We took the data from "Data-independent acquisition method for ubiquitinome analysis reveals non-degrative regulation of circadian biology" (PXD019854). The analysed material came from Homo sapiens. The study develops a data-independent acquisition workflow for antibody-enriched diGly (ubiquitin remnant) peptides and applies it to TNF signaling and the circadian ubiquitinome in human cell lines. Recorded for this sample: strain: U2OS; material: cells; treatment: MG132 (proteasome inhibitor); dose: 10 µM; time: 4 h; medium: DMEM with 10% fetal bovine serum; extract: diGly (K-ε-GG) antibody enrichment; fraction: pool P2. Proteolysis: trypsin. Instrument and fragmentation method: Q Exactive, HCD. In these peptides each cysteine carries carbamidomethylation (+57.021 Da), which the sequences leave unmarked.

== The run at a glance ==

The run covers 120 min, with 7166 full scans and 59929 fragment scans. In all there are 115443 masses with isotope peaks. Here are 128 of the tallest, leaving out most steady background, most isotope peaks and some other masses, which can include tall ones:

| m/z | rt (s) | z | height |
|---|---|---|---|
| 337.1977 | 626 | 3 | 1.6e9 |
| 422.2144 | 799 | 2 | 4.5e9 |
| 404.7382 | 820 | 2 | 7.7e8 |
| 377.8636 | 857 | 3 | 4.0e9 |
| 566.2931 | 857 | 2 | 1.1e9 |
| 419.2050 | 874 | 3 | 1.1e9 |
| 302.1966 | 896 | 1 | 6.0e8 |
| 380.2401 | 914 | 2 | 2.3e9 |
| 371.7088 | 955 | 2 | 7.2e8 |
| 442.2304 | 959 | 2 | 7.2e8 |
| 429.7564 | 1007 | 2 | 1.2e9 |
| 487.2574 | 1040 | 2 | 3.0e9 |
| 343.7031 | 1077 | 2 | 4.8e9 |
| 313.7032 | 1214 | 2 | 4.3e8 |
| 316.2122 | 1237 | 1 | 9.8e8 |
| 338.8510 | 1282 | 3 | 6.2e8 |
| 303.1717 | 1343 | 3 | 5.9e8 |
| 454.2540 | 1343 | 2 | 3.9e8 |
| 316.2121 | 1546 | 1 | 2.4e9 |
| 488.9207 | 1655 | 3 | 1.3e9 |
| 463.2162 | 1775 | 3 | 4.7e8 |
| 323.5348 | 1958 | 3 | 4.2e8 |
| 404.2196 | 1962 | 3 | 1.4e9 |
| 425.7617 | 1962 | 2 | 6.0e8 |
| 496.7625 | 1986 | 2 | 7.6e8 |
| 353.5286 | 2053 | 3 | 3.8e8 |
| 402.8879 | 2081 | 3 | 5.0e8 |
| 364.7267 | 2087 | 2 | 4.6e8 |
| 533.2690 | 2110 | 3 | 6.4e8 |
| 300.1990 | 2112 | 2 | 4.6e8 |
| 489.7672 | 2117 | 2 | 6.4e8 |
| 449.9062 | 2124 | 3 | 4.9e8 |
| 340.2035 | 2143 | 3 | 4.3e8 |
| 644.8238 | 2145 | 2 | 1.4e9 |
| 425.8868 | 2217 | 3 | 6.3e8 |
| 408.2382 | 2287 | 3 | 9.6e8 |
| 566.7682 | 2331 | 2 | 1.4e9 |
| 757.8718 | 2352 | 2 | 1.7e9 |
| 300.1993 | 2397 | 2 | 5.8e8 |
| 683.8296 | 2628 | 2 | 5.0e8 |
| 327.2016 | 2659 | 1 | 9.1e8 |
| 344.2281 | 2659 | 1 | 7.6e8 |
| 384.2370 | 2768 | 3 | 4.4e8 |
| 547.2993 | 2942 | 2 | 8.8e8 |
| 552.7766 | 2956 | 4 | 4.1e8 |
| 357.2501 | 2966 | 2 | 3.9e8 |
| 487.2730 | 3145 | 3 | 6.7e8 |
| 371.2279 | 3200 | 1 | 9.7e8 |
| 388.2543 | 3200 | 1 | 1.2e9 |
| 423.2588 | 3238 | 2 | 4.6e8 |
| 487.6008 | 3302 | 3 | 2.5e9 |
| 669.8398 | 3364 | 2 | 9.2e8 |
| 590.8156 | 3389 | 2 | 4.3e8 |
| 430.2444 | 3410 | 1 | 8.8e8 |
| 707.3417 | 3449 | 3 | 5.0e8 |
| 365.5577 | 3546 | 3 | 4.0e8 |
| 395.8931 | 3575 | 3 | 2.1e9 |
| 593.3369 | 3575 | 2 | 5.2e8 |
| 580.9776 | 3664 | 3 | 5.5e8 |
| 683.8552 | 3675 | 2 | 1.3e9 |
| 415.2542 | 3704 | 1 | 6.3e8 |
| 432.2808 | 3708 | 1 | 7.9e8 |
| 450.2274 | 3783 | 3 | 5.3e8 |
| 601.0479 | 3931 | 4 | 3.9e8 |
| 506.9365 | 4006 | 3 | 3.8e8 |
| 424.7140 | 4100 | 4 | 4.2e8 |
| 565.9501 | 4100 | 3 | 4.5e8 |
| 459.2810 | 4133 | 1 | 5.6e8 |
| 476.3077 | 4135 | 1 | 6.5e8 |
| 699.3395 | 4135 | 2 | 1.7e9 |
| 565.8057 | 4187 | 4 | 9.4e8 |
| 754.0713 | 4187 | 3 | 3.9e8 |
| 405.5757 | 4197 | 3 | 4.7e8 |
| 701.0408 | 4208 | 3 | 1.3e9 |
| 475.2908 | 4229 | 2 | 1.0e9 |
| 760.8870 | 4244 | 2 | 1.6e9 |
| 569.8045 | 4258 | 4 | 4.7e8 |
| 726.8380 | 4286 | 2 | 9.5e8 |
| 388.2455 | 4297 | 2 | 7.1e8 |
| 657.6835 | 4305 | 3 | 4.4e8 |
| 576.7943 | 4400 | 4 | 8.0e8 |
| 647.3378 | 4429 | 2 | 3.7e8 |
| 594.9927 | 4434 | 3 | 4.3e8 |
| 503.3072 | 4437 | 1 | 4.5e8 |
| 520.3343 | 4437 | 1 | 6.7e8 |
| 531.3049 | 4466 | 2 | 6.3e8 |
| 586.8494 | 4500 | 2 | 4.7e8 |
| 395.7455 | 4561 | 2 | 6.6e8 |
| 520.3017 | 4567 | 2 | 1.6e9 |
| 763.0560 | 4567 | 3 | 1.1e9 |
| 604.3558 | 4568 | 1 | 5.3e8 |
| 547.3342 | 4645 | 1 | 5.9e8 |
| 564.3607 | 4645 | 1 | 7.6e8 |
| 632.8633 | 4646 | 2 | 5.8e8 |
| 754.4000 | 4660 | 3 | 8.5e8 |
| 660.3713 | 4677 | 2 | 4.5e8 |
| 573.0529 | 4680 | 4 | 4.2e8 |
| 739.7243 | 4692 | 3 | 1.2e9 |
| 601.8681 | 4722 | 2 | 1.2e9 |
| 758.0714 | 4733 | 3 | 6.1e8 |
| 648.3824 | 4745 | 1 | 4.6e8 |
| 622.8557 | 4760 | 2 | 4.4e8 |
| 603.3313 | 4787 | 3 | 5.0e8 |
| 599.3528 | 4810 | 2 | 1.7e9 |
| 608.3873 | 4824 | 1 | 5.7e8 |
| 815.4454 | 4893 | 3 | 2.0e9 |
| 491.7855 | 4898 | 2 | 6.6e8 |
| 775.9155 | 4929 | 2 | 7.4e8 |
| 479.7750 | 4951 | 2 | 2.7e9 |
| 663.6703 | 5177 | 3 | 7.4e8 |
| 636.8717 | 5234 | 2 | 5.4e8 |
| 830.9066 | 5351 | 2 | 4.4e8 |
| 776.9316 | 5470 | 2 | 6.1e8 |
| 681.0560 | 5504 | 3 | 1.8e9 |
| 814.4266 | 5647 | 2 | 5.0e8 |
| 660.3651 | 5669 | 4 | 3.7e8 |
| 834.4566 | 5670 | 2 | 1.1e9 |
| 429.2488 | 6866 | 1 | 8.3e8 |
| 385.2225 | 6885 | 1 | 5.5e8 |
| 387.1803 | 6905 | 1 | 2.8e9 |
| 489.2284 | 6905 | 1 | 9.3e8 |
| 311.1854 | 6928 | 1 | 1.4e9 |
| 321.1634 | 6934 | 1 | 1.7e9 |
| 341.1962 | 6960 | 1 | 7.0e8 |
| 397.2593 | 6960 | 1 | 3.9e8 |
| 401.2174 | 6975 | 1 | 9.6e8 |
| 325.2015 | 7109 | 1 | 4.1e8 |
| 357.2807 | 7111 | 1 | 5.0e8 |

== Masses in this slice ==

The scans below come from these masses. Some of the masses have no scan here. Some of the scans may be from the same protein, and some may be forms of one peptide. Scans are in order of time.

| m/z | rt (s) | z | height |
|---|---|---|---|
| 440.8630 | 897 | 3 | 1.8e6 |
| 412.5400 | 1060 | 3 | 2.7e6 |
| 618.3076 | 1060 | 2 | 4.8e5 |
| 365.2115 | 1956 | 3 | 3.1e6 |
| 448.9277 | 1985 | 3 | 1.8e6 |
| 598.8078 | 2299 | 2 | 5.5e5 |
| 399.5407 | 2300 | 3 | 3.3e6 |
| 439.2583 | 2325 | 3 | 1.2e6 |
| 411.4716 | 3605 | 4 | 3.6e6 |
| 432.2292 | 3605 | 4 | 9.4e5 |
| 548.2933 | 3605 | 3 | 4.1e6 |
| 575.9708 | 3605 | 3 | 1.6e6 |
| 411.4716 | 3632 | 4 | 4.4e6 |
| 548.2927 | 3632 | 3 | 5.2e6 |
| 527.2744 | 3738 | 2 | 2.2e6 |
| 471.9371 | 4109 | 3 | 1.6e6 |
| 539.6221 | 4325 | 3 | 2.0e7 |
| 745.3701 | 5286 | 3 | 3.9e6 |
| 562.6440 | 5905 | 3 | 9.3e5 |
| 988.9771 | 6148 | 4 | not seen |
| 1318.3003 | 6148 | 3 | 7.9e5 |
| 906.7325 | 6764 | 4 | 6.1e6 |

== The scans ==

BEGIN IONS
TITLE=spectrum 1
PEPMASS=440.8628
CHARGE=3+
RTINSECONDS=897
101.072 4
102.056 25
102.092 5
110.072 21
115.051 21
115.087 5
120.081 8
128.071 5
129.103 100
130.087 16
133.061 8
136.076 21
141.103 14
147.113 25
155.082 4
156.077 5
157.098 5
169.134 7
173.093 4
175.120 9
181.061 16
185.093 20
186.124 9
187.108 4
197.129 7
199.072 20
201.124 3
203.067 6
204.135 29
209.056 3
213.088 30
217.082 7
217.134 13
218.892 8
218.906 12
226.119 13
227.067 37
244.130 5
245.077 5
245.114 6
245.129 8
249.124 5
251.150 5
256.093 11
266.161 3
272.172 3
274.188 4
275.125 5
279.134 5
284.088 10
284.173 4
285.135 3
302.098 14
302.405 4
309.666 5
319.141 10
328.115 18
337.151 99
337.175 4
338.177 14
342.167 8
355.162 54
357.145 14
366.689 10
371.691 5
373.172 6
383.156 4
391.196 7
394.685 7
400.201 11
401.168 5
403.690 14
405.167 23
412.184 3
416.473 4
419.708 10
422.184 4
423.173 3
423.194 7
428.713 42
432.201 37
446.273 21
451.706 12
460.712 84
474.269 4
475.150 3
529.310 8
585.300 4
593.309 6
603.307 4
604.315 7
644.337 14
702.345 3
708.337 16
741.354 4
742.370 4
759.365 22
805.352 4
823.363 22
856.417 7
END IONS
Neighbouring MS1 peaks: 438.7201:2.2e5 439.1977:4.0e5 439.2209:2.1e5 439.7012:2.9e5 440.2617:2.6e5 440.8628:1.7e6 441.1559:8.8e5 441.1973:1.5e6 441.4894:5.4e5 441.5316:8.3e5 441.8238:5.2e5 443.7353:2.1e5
Best candidate: EDGVPDDM[+15.9949]K[+114.0429]GK - near certain, 99%
Protein: Triple functional domain protein (TRIO, O75962)
Peak labels:
147.113: y1
204.135: y2
446.273: y3
593.309: y4
708.337: y5
823.363: y6
412.184: y6(2+)
460.712: y7(2+)
245.077: b2
302.098: b3
401.168: b4
129.103: y1-H2O
130.087: y1-NH3
186.124: y2-H2O
187.108: y2-NH3
529.310: y4-CH4SO
644.337: y5-CH4SO
759.365: y6-CH4SO
805.352: y6-H2O
856.417: y7-CH4SO
428.713: y7-CH4SO(2+)
451.706: y7-H2O(2+)
227.067: b2-H2O
284.088: b3-H2O
383.156: b4-H2O
102.056: a1
217.082: a2
373.172: a4
328.115: internal PDD
475.150: internal PDDM[+15.9949]

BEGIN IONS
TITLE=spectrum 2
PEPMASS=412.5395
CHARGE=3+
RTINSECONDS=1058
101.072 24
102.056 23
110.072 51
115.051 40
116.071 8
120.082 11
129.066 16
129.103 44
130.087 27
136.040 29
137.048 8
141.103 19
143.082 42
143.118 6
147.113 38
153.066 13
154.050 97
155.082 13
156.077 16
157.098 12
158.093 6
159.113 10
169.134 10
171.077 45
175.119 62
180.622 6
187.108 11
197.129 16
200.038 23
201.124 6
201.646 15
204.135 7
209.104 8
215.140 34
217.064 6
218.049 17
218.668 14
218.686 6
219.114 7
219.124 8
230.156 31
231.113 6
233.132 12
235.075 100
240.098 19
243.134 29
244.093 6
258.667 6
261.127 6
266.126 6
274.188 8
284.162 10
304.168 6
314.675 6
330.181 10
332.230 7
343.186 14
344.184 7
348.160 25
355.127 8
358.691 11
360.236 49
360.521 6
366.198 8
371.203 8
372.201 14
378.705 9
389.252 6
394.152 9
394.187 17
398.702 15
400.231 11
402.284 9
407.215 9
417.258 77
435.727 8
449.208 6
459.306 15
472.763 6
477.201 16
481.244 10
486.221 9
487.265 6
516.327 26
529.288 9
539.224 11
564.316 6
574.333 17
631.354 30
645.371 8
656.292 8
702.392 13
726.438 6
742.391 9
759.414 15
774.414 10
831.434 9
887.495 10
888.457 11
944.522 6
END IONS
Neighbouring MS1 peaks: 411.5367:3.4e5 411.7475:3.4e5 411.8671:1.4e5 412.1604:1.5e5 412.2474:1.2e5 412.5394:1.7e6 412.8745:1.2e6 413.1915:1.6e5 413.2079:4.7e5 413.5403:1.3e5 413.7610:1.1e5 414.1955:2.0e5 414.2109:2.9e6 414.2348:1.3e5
Best candidate: SM[+15.9949]IEQDVK[+114.0429]R - near certain, 99%
Protein: TBC1 domain family member 5 (TBC1D5, Q92609)
Peak labels:
175.119: y1
417.258: y2
516.327: y3
258.667: y3(2+)
631.354: y4
759.414: y5
888.457: y6
235.075: b2
348.160: b3
477.201: b4
158.093: y1-NH3
400.231: y2-NH3
742.391: y5-NH3
371.203: y5-H2O(2+)
435.727: y6-H2O(2+)
171.077: b2-CH4SO
217.064: b2-H2O
284.162: b3-CH4SO
656.292: b6-CH4SO
449.208: a4
486.221: internal IEQD
101.072: imm(Q)
102.056: imm(E)

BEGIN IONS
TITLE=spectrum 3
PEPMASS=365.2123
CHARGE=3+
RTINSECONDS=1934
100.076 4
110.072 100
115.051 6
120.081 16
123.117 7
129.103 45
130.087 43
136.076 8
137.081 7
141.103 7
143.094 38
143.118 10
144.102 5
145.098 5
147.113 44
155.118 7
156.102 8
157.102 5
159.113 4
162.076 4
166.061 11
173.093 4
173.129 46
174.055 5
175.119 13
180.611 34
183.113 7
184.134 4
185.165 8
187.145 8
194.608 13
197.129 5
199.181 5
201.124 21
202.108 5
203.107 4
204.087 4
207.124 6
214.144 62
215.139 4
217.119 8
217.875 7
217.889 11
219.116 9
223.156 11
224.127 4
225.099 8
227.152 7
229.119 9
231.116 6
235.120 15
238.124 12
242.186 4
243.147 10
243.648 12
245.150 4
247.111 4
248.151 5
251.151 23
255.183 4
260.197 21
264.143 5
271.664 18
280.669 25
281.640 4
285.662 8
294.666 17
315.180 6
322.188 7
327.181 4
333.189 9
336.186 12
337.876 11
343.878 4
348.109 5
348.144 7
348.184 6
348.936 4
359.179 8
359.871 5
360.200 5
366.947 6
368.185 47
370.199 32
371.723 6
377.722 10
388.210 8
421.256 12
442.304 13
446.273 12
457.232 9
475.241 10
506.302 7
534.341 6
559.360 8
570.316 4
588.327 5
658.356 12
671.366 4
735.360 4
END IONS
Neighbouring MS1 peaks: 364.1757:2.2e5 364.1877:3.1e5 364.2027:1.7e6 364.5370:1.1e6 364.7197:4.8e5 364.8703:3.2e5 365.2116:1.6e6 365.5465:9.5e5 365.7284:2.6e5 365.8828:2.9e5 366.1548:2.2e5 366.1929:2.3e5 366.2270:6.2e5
Best candidate: HLHSIM[+15.9949]VLK - near certain, 99%
Protein: Importin-5 (IPO5, O00410)
Peak labels:
147.113: y1
260.197: y2
506.302: y4
251.151: b2
388.210: b3
194.608: b3(2+)
475.241: b4
238.124: b4(2+)
588.327: b5
294.666: b5(2+)
735.360: b6
368.185: b6(2+)
129.103: y1-H2O
130.087: y1-NH3
242.186: y2-H2O
442.304: y4-CH4SO
370.199: b3-H2O
457.232: b4-H2O
229.119: b4-H2O(2+)
570.316: b5-H2O
285.662: b5-H2O(2+)
671.366: b6-CH4SO
359.179: b6-H2O(2+)
223.156: a2
343.878: precursor-CH4SO(3+)
110.072: imm(H)

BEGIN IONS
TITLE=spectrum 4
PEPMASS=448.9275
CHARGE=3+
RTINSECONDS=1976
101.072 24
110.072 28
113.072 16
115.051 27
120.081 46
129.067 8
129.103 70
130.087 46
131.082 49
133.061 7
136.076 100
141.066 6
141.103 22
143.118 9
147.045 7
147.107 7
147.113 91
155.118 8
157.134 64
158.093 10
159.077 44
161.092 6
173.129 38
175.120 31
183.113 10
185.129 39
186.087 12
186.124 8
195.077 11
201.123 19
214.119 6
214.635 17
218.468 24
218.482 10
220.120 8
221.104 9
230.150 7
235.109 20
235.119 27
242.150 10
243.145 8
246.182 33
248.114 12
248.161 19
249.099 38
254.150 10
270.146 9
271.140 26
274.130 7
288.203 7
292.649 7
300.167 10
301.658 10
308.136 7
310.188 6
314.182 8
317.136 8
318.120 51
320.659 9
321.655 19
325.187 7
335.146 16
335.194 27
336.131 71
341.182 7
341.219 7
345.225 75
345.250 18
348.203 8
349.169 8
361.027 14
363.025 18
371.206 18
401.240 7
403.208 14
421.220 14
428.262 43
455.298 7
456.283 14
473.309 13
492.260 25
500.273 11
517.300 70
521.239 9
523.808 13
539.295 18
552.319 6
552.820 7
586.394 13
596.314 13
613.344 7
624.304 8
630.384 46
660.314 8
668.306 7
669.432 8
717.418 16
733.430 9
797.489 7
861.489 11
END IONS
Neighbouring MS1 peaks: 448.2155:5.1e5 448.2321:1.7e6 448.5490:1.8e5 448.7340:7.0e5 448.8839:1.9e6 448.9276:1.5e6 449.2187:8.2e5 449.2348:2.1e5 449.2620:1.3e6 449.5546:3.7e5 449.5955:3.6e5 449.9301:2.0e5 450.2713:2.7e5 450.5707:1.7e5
Best candidate: LAGK[+114.0429]QM[+15.9949]IQVVK - near certain, 99%
Protein: Mineralocorticoid receptor (NR3C2, P08235)
Peak labels:
147.113: y1
246.182: y2
345.250: y3
173.129: y3(2+)
473.309: y4
586.394: y5
733.430: y6
861.489: y7
552.319: y8(2+)
185.129: b2
242.150: b3
129.103: y1-H2O
130.087: y1-NH3
455.298: y4-H2O
456.283: y4-NH3
669.432: y6-CH4SO
797.489: y7-CH4SO
157.134: a2
341.219: internal IQV
371.206: internal AGK[+114.0429]
101.072: imm(Q)
552.820: y8(2+) 13C

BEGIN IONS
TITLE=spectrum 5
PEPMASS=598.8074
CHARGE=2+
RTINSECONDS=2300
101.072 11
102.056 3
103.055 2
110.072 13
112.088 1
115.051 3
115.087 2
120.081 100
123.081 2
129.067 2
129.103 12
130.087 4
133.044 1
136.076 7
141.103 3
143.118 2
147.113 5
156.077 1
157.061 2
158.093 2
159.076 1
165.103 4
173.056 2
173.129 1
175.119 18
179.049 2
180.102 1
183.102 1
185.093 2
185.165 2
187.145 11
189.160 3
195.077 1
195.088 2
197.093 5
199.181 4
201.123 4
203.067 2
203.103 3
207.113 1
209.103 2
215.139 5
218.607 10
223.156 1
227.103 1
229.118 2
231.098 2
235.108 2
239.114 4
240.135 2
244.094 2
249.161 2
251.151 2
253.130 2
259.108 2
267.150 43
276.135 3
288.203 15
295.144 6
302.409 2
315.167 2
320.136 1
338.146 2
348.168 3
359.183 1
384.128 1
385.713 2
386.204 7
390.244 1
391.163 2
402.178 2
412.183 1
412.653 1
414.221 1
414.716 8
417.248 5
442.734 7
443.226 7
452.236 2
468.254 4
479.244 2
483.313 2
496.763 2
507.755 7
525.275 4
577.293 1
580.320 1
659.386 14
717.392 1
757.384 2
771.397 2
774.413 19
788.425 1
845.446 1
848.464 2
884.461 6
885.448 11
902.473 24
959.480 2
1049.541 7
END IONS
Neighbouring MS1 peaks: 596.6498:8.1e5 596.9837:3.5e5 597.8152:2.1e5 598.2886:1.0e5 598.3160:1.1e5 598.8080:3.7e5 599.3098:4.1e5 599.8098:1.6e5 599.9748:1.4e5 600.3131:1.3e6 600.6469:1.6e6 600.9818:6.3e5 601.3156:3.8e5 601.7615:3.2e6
Best candidate: FFQDK[+114.0429]ELR - near certain, 99%
Protein: TBC1 domain family member 5 (TBC1D5, Q92609)
Peak labels:
175.119: y1
288.203: y2
417.248: y3
659.386: y4
774.413: y5
902.473: y6
1049.541: y7
525.275: y7(2+)
295.144: b2
158.093: y1-NH3
757.384: y5-NH3
884.461: y6-H2O
885.448: y6-NH3
442.734: y6-H2O(2+)
443.226: y6-NH3(2+)
267.150: a2
244.094: internal QD
276.135: internal FQ
391.163: internal FQD
101.072: imm(Q)
102.056: imm(E)
112.088: imm(R-NH3)
120.081: imm(F)

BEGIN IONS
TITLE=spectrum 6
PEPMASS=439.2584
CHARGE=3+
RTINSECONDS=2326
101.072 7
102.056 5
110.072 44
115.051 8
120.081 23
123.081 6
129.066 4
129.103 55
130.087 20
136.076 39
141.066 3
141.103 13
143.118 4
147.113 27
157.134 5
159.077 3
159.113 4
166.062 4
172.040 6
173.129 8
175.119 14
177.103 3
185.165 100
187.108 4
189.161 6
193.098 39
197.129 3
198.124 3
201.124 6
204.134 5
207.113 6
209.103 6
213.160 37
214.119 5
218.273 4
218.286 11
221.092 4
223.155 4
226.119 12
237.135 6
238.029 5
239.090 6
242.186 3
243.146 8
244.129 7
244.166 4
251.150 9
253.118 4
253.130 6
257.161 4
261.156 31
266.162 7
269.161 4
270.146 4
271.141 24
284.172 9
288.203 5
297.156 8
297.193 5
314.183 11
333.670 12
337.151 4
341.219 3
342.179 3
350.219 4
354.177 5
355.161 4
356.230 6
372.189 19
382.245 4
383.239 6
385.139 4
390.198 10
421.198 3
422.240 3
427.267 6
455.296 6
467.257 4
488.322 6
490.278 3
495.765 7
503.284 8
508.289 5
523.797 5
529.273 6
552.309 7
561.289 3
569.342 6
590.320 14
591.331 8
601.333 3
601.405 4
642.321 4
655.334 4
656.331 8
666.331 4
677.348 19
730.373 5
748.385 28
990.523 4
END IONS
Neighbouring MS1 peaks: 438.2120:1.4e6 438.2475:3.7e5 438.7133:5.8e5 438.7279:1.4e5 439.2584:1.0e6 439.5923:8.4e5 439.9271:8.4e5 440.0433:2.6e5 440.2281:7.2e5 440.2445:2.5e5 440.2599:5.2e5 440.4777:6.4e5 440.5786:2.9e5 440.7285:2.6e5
Best candidate: IVLK[+114.0429]ASSIENK - near certain, 99%
Protein: Triple functional domain protein (TRIO, O75962)
Peak labels:
147.113: y1
261.156: y2
390.198: y3
503.284: y4
590.320: y5
677.348: y6
748.385: y7
990.523: y8
495.765: y8(2+)
552.309: y9(2+)
213.160: b2
129.103: y1-H2O
130.087: y1-NH3
243.146: y2-H2O
244.129: y2-NH3
372.189: y3-H2O
730.373: y7-H2O
185.165: a2
427.267: internal LK[+114.0429]A
455.296: internal VLK[+114.0429]
102.056: imm(E)

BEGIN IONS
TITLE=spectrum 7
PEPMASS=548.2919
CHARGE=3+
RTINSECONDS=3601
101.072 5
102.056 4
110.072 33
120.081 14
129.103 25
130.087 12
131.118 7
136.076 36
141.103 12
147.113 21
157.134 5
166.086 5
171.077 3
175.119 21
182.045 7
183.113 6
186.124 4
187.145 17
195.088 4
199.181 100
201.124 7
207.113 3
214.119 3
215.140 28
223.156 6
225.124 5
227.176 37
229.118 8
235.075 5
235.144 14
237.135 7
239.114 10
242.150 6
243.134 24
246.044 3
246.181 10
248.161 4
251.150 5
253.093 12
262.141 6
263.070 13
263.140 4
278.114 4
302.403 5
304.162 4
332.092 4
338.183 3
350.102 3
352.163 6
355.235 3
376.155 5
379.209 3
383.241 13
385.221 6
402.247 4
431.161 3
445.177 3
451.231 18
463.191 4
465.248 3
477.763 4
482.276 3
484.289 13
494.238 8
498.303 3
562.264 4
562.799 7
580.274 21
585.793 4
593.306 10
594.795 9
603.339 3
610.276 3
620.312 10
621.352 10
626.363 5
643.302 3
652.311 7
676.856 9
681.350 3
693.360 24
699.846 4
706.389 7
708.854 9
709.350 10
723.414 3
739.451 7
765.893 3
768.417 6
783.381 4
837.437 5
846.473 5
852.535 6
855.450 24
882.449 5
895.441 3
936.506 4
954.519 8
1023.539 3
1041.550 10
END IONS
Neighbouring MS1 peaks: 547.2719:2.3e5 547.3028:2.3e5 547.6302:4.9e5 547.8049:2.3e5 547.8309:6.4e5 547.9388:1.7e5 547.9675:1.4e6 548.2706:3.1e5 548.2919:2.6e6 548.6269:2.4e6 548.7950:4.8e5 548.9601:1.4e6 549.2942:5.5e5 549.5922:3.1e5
Best candidate: ILLDM[+15.9949]SVSFHTHVK - near certain, 99%
Protein: Triple functional domain protein (TRIO, O75962)
Peak labels:
147.113: y1
246.181: y2
383.241: y3
484.289: y4
621.352: y5
768.417: y6
855.450: y7
954.519: y8
477.763: y8(2+)
1041.550: y9
594.795: y10(2+)
652.311: y11(2+)
708.854: y12(2+)
227.176: b2
129.103: y1-H2O
130.087: y1-NH3
603.339: y5-H2O
837.437: y7-H2O
936.506: y8-H2O
1023.539: y9-H2O
562.799: y10-CH4SO(2+)
585.793: y10-H2O(2+)
620.312: y11-CH4SO(2+)
643.302: y11-H2O(2+)
676.856: y12-CH4SO(2+)
699.846: y12-H2O(2+)
199.181: a2
332.092: internal DM[+15.9949]S-H2O
338.183: internal THV
350.102: internal DM[+15.9949]S
376.155: internal LDM[+15.9949]
463.191: internal LDM[+15.9949]S
110.072: imm(H)
120.081: imm(F)
709.350: y12(2+) 13C

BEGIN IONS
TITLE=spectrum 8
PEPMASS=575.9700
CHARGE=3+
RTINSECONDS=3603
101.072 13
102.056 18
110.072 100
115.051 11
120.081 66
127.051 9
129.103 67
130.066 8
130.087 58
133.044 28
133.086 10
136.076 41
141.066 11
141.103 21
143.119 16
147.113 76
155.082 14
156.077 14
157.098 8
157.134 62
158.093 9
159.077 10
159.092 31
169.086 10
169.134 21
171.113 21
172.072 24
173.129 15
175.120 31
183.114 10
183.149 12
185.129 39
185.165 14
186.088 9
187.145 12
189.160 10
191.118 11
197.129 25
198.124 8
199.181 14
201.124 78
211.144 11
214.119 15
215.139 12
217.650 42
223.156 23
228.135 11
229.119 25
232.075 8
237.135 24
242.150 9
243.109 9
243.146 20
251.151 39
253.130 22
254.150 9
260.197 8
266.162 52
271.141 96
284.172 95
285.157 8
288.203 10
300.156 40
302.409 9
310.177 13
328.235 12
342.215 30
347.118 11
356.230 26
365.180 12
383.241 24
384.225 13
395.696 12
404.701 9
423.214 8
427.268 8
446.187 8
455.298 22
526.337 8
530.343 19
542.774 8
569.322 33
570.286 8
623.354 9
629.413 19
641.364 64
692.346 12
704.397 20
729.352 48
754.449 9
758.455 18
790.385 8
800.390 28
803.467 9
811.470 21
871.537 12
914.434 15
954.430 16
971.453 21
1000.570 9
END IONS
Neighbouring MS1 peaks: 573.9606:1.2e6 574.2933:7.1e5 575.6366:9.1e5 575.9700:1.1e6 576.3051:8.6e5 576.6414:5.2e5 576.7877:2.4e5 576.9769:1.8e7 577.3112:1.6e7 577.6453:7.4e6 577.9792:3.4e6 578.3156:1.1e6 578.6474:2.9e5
Best candidate: VK[+114.0429]IADLGNACWVHK picked at isotope +1 - near certain, 99%
Protein: SRSF protein kinase 1 (SRPK1, Q96SB4) (or a close relative)
Peak labels:
147.113: y1
284.172: y2
383.241: y3
569.322: y4
729.352: y5
365.180: y5(2+)
800.390: y6
914.434: y7
971.453: y8
542.774: y9(2+)
692.346: y12(2+)
342.215: b2
455.298: b3
526.337: b4
641.364: b5
754.449: b6
811.470: b7
129.103: y1-H2O
130.087: y1-NH3
266.162: y2-H2O
954.430: y8-NH3
623.354: b5-H2O
570.286: b10-NH3(2+)
243.109: internal GNA
285.157: internal LGN
300.156: internal IAD
423.214: internal WVH
427.268: internal K[+114.0429]IA
446.187: internal CWV
110.072: imm(H)
133.044: imm(C(cam))
159.092: imm(W)

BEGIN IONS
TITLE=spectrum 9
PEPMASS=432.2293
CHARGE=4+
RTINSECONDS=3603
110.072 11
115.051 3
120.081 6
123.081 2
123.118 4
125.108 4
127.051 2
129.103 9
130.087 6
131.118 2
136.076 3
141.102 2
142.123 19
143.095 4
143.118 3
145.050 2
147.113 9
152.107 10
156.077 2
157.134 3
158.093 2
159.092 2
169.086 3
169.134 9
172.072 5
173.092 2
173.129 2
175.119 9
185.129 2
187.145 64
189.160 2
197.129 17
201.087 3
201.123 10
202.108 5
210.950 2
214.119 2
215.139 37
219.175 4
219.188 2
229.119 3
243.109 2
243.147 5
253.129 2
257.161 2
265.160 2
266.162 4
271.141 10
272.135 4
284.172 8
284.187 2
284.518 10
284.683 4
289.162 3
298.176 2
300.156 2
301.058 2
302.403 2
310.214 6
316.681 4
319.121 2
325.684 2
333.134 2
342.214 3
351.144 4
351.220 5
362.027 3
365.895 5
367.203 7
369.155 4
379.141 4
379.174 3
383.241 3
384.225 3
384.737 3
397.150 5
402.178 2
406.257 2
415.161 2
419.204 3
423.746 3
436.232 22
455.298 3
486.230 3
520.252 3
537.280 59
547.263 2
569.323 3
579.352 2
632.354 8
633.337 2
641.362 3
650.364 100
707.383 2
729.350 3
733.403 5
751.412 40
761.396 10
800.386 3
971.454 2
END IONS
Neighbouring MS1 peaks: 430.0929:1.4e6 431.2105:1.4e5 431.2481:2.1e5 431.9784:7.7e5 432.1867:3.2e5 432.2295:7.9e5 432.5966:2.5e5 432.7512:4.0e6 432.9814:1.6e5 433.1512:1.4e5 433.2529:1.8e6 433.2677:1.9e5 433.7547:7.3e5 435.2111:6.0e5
Best candidate: VK[+114.0429]IADLGNACWVHK picked at isotope +1 - very likely, 90%
Protein: SRSF protein kinase 1 (SRPK1, Q96SB4) (or a close relative)
Peak labels:
147.113: y1
284.172: y2
383.241: y3
569.323: y4
729.350: y5
800.386: y6
971.454: y8
486.230: y8(2+)
342.214: b2
455.298: b3
641.362: b5
129.103: y1-H2O
130.087: y1-NH3
266.162: y2-H2O
110.072: imm(H)
159.092: imm(W)

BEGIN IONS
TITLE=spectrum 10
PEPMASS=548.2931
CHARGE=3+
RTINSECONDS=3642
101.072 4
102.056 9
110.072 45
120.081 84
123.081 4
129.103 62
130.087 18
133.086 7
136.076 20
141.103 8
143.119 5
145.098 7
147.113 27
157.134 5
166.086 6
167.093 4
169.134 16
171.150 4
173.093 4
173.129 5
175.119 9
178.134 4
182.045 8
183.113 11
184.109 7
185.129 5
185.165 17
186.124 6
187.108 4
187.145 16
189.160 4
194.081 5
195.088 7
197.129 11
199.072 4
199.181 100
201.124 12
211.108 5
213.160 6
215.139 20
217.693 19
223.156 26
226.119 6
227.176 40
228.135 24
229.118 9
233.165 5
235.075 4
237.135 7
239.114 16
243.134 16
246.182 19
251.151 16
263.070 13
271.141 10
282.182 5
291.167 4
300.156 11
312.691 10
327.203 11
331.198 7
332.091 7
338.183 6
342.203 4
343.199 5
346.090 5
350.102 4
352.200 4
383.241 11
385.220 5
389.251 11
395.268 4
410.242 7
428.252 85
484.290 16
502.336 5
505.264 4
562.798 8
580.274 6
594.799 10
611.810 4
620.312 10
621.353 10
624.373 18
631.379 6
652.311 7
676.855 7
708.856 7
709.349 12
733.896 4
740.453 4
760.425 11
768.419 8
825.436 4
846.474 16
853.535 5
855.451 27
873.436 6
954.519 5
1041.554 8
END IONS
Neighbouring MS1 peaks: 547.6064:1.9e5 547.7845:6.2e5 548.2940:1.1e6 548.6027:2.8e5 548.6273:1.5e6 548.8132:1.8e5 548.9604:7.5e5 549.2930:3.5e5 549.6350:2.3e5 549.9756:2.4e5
Same precursor as scan 7. Shared peaks include scan 7's y5, y6, y7, y8, y9, y10(2+), y11(2+) and y12(2+).
Best candidate: ILLDM[+15.9949]SVSFHTHVK - near certain, 99%
Protein: Triple functional domain protein (TRIO, O75962)
Peak labels:
147.113: y1
246.182: y2
383.241: y3
484.290: y4
621.353: y5
768.419: y6
855.451: y7
954.519: y8
1041.554: y9
594.799: y10(2+)
652.311: y11(2+)
708.856: y12(2+)
227.176: b2
129.103: y1-H2O
130.087: y1-NH3
562.798: y10-CH4SO(2+)
620.312: y11-CH4SO(2+)
676.855: y12-CH4SO(2+)
199.181: a2
332.091: internal DM[+15.9949]S-H2O
338.183: internal THV
342.203: internal LLD
350.102: internal DM[+15.9949]S
110.072: imm(H)
120.081: imm(F)

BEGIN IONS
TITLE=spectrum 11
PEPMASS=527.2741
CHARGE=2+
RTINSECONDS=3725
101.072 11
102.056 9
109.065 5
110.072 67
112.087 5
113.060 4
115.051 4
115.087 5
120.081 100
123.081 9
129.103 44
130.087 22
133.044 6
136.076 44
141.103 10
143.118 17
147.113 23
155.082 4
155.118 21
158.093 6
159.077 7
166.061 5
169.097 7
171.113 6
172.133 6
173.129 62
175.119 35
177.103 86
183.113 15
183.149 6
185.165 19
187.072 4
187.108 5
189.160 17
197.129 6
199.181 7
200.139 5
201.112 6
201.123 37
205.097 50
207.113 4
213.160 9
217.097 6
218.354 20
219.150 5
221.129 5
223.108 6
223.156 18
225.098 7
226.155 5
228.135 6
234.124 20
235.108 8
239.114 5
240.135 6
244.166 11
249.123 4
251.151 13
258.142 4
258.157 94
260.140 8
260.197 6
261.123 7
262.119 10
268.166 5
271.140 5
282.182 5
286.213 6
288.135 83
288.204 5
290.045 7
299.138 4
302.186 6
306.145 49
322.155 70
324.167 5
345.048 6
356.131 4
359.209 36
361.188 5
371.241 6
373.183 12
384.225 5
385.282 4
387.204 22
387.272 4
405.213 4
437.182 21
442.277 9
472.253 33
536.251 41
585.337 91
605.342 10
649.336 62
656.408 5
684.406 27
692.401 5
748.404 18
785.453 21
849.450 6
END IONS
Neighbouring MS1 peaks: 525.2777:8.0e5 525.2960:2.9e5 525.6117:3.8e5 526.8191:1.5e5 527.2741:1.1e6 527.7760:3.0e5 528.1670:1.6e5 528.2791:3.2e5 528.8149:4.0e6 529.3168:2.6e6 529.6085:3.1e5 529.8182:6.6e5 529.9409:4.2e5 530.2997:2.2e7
Best candidate: GFTVIVDM[+15.9949]R - near certain, 99%
Protein: Triple functional domain protein (TRIO, O75962)
Peak labels:
175.119: y1
322.155: y2
437.182: y3
536.251: y4
649.336: y5
748.404: y6
849.450: y7
205.097: b2
306.145: b3
405.213: b4
158.093: y1-NH3
258.157: y2-CH4SO
373.183: y3-CH4SO
472.253: y4-CH4SO
585.337: y5-CH4SO
684.406: y6-CH4SO
785.453: y7-CH4SO
288.135: b3-H2O
387.204: b4-H2O
177.103: a2
112.087: imm(R-NH3)
120.081: imm(F)

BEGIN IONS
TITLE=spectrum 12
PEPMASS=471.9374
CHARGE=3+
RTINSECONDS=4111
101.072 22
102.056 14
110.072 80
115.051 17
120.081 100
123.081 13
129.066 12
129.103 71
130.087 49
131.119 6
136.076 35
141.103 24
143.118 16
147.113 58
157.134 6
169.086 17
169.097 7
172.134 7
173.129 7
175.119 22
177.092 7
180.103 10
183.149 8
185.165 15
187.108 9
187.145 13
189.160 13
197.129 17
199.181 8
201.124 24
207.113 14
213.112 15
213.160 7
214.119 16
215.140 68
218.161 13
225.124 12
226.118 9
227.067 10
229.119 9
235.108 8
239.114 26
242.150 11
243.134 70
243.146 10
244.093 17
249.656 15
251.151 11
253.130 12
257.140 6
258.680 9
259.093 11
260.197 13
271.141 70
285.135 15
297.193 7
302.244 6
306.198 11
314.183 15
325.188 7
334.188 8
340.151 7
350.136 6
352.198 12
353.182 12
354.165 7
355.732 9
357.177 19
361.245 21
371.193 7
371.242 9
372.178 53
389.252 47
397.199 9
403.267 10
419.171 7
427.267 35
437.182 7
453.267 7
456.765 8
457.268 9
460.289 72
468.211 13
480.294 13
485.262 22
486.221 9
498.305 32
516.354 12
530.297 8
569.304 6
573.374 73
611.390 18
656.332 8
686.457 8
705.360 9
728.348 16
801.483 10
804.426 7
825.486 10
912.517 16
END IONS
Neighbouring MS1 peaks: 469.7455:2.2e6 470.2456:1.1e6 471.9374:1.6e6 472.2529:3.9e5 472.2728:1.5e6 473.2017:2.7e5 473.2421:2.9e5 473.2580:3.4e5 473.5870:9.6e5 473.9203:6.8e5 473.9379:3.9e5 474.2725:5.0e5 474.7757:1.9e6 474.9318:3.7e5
Best candidate: LEELQDILAK[+114.0429]K - near certain, 99%
Protein: Triple functional domain protein (TRIO, O75962)
Peak labels:
147.113: y1
389.252: y2
460.289: y3
573.374: y4
686.457: y5
801.483: y6
243.134: b2
372.178: b3
485.262: b4
728.348: b6
129.103: y1-H2O
130.087: y1-NH3
371.242: y2-H2O
912.517: y7-NH3
456.765: y7-NH3(2+)
225.124: b2-H2O
354.165: b3-H2O
215.140: a2
457.268: a4
353.182: internal ELQ-H2O
357.177: internal LQD
371.193: internal ELQ
427.267: internal LAK[+114.0429]
486.221: internal ELQD
101.072: imm(Q)
102.056: imm(E)

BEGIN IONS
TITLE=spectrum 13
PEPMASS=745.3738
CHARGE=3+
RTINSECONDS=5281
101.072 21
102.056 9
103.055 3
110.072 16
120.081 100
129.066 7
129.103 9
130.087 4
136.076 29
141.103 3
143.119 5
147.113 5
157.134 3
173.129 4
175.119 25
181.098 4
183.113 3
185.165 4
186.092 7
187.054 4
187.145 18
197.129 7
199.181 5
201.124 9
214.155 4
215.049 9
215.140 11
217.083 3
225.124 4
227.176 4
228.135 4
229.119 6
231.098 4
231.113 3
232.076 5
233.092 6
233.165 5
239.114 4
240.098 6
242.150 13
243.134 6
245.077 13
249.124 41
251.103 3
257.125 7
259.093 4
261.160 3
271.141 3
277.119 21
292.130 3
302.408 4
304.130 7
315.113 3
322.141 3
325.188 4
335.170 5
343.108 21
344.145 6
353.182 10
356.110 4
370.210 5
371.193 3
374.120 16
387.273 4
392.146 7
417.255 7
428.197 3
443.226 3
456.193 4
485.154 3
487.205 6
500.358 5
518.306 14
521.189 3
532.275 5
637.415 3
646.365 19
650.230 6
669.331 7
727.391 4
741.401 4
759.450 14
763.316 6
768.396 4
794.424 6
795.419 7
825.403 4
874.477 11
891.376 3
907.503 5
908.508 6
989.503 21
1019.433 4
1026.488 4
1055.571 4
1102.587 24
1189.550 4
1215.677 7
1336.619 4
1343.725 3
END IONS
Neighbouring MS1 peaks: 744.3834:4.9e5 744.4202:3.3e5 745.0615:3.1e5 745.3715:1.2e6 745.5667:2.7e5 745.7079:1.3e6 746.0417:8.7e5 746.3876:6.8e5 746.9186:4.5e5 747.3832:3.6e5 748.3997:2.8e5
Best candidate: FEDEELQQILDDIQTK[+114.0429]R - near certain, 99%
Protein: DNA-directed RNA polymerase II subunit RPB4 (POLR2D, O15514)
Peak labels:
175.119: y1
417.255: y2
518.306: y3
646.365: y4
759.450: y5
874.477: y6
989.503: y7
1102.587: y8
1215.677: y9
1343.725: y10
277.119: b2
392.146: b3
521.189: b4
650.230: b5
763.316: b6
891.376: b7
1019.433: b8
727.391: y11-H2O(2+)
249.124: a2
199.181: internal IL-CO
201.124: internal LD-CO
214.155: internal LQ-CO
215.140: internal EL-CO
217.083: internal ED-CO
225.124: internal EL-H2O
227.176: internal IL
229.119: internal LD
231.098: internal EE-CO
242.150: internal LQ
243.134: internal EL
245.077: internal ED
257.125: internal QQ
259.093: internal EE
344.145: internal LDD
353.182: internal ELQ-H2O
356.110: internal EDE-H2O
370.210: internal LQQ
371.193: internal ELQ
374.120: internal EDE
487.205: internal DEEL
101.072: imm(Q)
102.056: imm(E)
120.081: imm(F)

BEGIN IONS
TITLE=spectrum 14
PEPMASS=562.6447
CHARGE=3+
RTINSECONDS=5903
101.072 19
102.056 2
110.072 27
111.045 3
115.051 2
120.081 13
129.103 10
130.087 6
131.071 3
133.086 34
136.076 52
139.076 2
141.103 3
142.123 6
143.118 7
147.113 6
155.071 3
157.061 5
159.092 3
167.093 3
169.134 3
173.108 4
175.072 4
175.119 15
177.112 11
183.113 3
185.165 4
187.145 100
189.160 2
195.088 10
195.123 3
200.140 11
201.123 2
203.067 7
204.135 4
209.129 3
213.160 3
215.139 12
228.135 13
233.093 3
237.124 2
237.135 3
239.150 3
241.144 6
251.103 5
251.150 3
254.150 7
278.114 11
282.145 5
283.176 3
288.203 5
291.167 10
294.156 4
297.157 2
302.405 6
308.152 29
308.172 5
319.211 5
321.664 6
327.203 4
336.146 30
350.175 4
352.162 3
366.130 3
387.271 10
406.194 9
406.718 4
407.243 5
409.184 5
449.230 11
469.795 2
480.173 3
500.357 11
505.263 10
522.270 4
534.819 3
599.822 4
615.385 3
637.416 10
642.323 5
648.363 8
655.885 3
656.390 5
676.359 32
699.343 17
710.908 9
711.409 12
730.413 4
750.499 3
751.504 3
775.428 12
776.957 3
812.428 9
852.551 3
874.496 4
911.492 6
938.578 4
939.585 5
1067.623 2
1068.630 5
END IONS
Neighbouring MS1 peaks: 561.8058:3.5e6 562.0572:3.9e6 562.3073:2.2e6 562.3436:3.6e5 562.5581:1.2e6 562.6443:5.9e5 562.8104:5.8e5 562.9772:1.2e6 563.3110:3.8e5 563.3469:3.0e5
Best candidate: unassigned

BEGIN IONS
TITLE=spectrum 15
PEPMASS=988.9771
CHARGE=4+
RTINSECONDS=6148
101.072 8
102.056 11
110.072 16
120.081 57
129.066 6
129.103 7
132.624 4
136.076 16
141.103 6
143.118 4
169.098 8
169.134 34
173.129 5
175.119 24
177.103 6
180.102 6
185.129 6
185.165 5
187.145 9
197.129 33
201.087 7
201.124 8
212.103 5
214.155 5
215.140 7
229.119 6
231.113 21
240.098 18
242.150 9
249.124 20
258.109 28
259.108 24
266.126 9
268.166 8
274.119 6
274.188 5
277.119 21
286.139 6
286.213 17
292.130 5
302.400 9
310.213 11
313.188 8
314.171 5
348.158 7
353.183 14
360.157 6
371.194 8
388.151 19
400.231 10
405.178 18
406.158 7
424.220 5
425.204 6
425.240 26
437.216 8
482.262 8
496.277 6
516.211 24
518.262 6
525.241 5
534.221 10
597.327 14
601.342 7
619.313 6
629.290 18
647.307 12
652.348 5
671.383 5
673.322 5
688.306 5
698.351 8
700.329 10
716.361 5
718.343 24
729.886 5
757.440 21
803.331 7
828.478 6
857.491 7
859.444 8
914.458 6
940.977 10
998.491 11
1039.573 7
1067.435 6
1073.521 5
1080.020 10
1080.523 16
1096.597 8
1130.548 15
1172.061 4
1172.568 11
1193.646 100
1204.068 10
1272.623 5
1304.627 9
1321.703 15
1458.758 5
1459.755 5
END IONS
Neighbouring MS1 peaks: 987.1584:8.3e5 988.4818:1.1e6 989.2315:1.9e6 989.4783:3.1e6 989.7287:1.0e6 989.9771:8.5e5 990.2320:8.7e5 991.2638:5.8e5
Best candidate: EFEQLAPVLDGFSLM[+15.9949]TYDYSTAHQPGPNAPLSWVR - near certain, 99%
Protein: Chitinase domain-containing protein 1 (CHID1, Q9BWS9)
Peak labels:
175.119: y1
274.188: y2
757.440: y6
828.478: y7
1039.573: y9
1096.597: y10
1193.646: y11
597.327: y11(2+)
1321.703: y12
1458.758: y13
729.886: y13(2+)
859.444: y16(2+)
940.977: y17(2+)
998.491: y18(2+)
1080.020: y19(2+)
1130.548: y20(2+)
1204.068: y21(2+)
277.119: b2
406.158: b3
534.221: b4
647.307: b5
718.343: b6
914.458: b8
652.348: y12-H2O(2+)
1172.061: y21-CH4SO(2+)
259.108: b2-H2O
388.151: b3-H2O
516.211: b4-H2O
629.290: b5-H2O
700.329: b6-H2O
102.056: a1
249.124: a2
619.313: a5
141.103: internal AP-CO
169.098: internal AP
169.134: internal PV-CO
173.129: internal SL-CO
185.129: internal LA
197.129: internal PV
201.124: internal SL
212.103: internal PN
214.155: internal QL-CO
229.119: internal LD
240.098: internal EQ-H2O
242.150: internal QL
258.109: internal EQ
266.126: internal HQ
268.166: internal APV
274.119: internal SW
286.139: internal LDG
292.130: internal GFS
310.213: internal PVL
313.188: internal QLA
348.158: internal SLM[+15.9949]
353.183: internal EQL-H2O
371.194: internal EQL
405.178: internal FEQ
425.240: internal PVLD
437.216: internal PGPNA
482.262: internal PVLDG
518.262: internal FEQL
525.241: internal LM[+15.9949]TY
101.072: imm(Q)
110.072: imm(H)
120.081: imm(F)
136.076: imm(Y)
1080.523: y19(2+) 13C
1172.568: y21-CH4SO(2+) 13C
1459.755: y13 13C

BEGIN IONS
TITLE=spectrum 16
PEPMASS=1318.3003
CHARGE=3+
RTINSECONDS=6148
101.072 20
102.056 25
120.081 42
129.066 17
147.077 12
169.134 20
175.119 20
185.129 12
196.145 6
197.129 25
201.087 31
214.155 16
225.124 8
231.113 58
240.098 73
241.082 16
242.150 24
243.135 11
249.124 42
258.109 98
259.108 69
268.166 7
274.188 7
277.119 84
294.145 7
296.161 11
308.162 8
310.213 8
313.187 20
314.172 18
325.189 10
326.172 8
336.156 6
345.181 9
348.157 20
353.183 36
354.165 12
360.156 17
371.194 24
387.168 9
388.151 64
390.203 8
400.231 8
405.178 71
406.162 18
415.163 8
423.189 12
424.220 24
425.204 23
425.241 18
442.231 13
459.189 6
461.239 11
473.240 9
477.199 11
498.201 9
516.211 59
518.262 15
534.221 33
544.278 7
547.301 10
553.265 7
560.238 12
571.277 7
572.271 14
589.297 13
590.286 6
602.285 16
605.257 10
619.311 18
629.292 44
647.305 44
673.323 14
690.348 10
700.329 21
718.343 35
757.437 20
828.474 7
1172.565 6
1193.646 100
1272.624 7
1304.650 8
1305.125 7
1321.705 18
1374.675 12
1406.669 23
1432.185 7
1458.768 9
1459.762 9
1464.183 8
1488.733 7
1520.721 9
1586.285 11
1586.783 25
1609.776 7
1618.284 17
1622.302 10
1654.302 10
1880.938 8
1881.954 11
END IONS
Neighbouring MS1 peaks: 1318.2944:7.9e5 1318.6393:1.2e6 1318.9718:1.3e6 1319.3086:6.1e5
Same neutral mass as scan 15, at another charge and at about the same time. The peaks in common include scan 15's b6, y1, y2, y6, y7, y11, y12 and y13.
Best candidate: EFEQLAPVLDGFSLM[+15.9949]TYDYSTAHQPGPNAPLSWVR - very likely, 90%
Protein: Chitinase domain-containing protein 1 (CHID1, Q9BWS9)
Peak labels:
175.119: y1
274.188: y2
547.301: y4
757.437: y6
828.474: y7
1193.646: y11
1321.705: y12
1458.768: y13
1880.938: y17
1618.284: y29(2+)
277.119: b2
406.162: b3
534.221: b4
647.305: b5
718.343: b6
1586.285: y29-CH4SO(2+)
1609.776: y29-NH3(2+)
259.108: b2-H2O
388.151: b3-H2O
516.211: b4-H2O
629.292: b5-H2O
700.329: b6-H2O
102.056: a1
249.124: a2
619.311: a5
690.348: a6
268.166: internal APV
310.213: internal PVL
313.187: internal QLA
353.183: internal EQL-H2O
371.194: internal EQL
387.168: internal FEQ-H2O
405.178: internal FEQ
423.189: internal YSTA
425.241: internal PVLD
442.231: internal EQLA
518.262: internal FEQL
101.072: imm(Q)
120.081: imm(F)
1459.762: y13 13C
1586.783: y29-CH4SO(2+) 13C
1881.954: y17 13C

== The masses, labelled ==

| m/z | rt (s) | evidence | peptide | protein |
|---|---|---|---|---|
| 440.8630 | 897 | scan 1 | EDGVPDDM[+15.9949]K[+114.0429]GK | TRIO |
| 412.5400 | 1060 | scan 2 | SM[+15.9949]IEQDVK[+114.0429]R | TBC1D5 |
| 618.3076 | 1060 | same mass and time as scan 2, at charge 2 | SM[+15.9949]IEQDVK[+114.0429]R | TBC1D5 |
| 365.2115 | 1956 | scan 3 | HLHSIM[+15.9949]VLK | IPO5 |
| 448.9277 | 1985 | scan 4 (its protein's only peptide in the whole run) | LAGK[+114.0429]QM[+15.9949]IQVVK | NR3C2 (rests on one peptide) |
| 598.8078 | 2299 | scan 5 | FFQDK[+114.0429]ELR | TBC1D5 |
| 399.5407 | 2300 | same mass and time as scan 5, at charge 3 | FFQDK[+114.0429]ELR | TBC1D5 |
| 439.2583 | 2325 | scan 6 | IVLK[+114.0429]ASSIENK | TRIO |
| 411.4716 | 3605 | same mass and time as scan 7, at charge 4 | ILLDM[+15.9949]SVSFHTHVK | TRIO |
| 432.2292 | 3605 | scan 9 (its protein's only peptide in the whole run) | VK[+114.0429]IADLGNACWVHK picked at isotope +1 | SRPK1 (or a close relative) (rests on one peptide) |
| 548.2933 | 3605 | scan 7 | ILLDM[+15.9949]SVSFHTHVK | TRIO |
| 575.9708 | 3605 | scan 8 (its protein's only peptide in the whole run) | VK[+114.0429]IADLGNACWVHK picked at isotope +1 | SRPK1 (or a close relative) (rests on one peptide) |
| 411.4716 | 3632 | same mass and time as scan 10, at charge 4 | ILLDM[+15.9949]SVSFHTHVK | TRIO |
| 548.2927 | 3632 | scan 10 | ILLDM[+15.9949]SVSFHTHVK | TRIO |
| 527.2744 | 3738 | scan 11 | GFTVIVDM[+15.9949]R | TRIO |
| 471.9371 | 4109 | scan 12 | LEELQDILAK[+114.0429]K | TRIO |
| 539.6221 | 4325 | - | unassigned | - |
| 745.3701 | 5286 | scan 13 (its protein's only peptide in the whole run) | FEDEELQQILDDIQTK[+114.0429]R | POLR2D (rests on one peptide) |
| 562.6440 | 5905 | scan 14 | unassigned | - |
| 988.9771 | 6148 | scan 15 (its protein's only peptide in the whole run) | EFEQLAPVLDGFSLM[+15.9949]TYDYSTAHQPGPNAPLSWVR | CHID1 (rests on one peptide) |
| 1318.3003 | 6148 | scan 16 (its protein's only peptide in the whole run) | EFEQLAPVLDGFSLM[+15.9949]TYDYSTAHQPGPNAPLSWVR | CHID1 (rests on one peptide) |
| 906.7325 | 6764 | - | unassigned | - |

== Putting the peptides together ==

- Scans 1, 6, 7, 10, 11 and 12: 5 peptides of Triple functional domain protein (TRIO, O75962). These scans cover residues 123-131, 234-244, 668-681, 1569-1579 and 2001-2011 of its 3097 residues.
- Scans 2 and 5: 2 peptides of TBC1 domain family member 5 (TBC1D5, Q92609). These scans cover residues 153-169 of its 795 residues.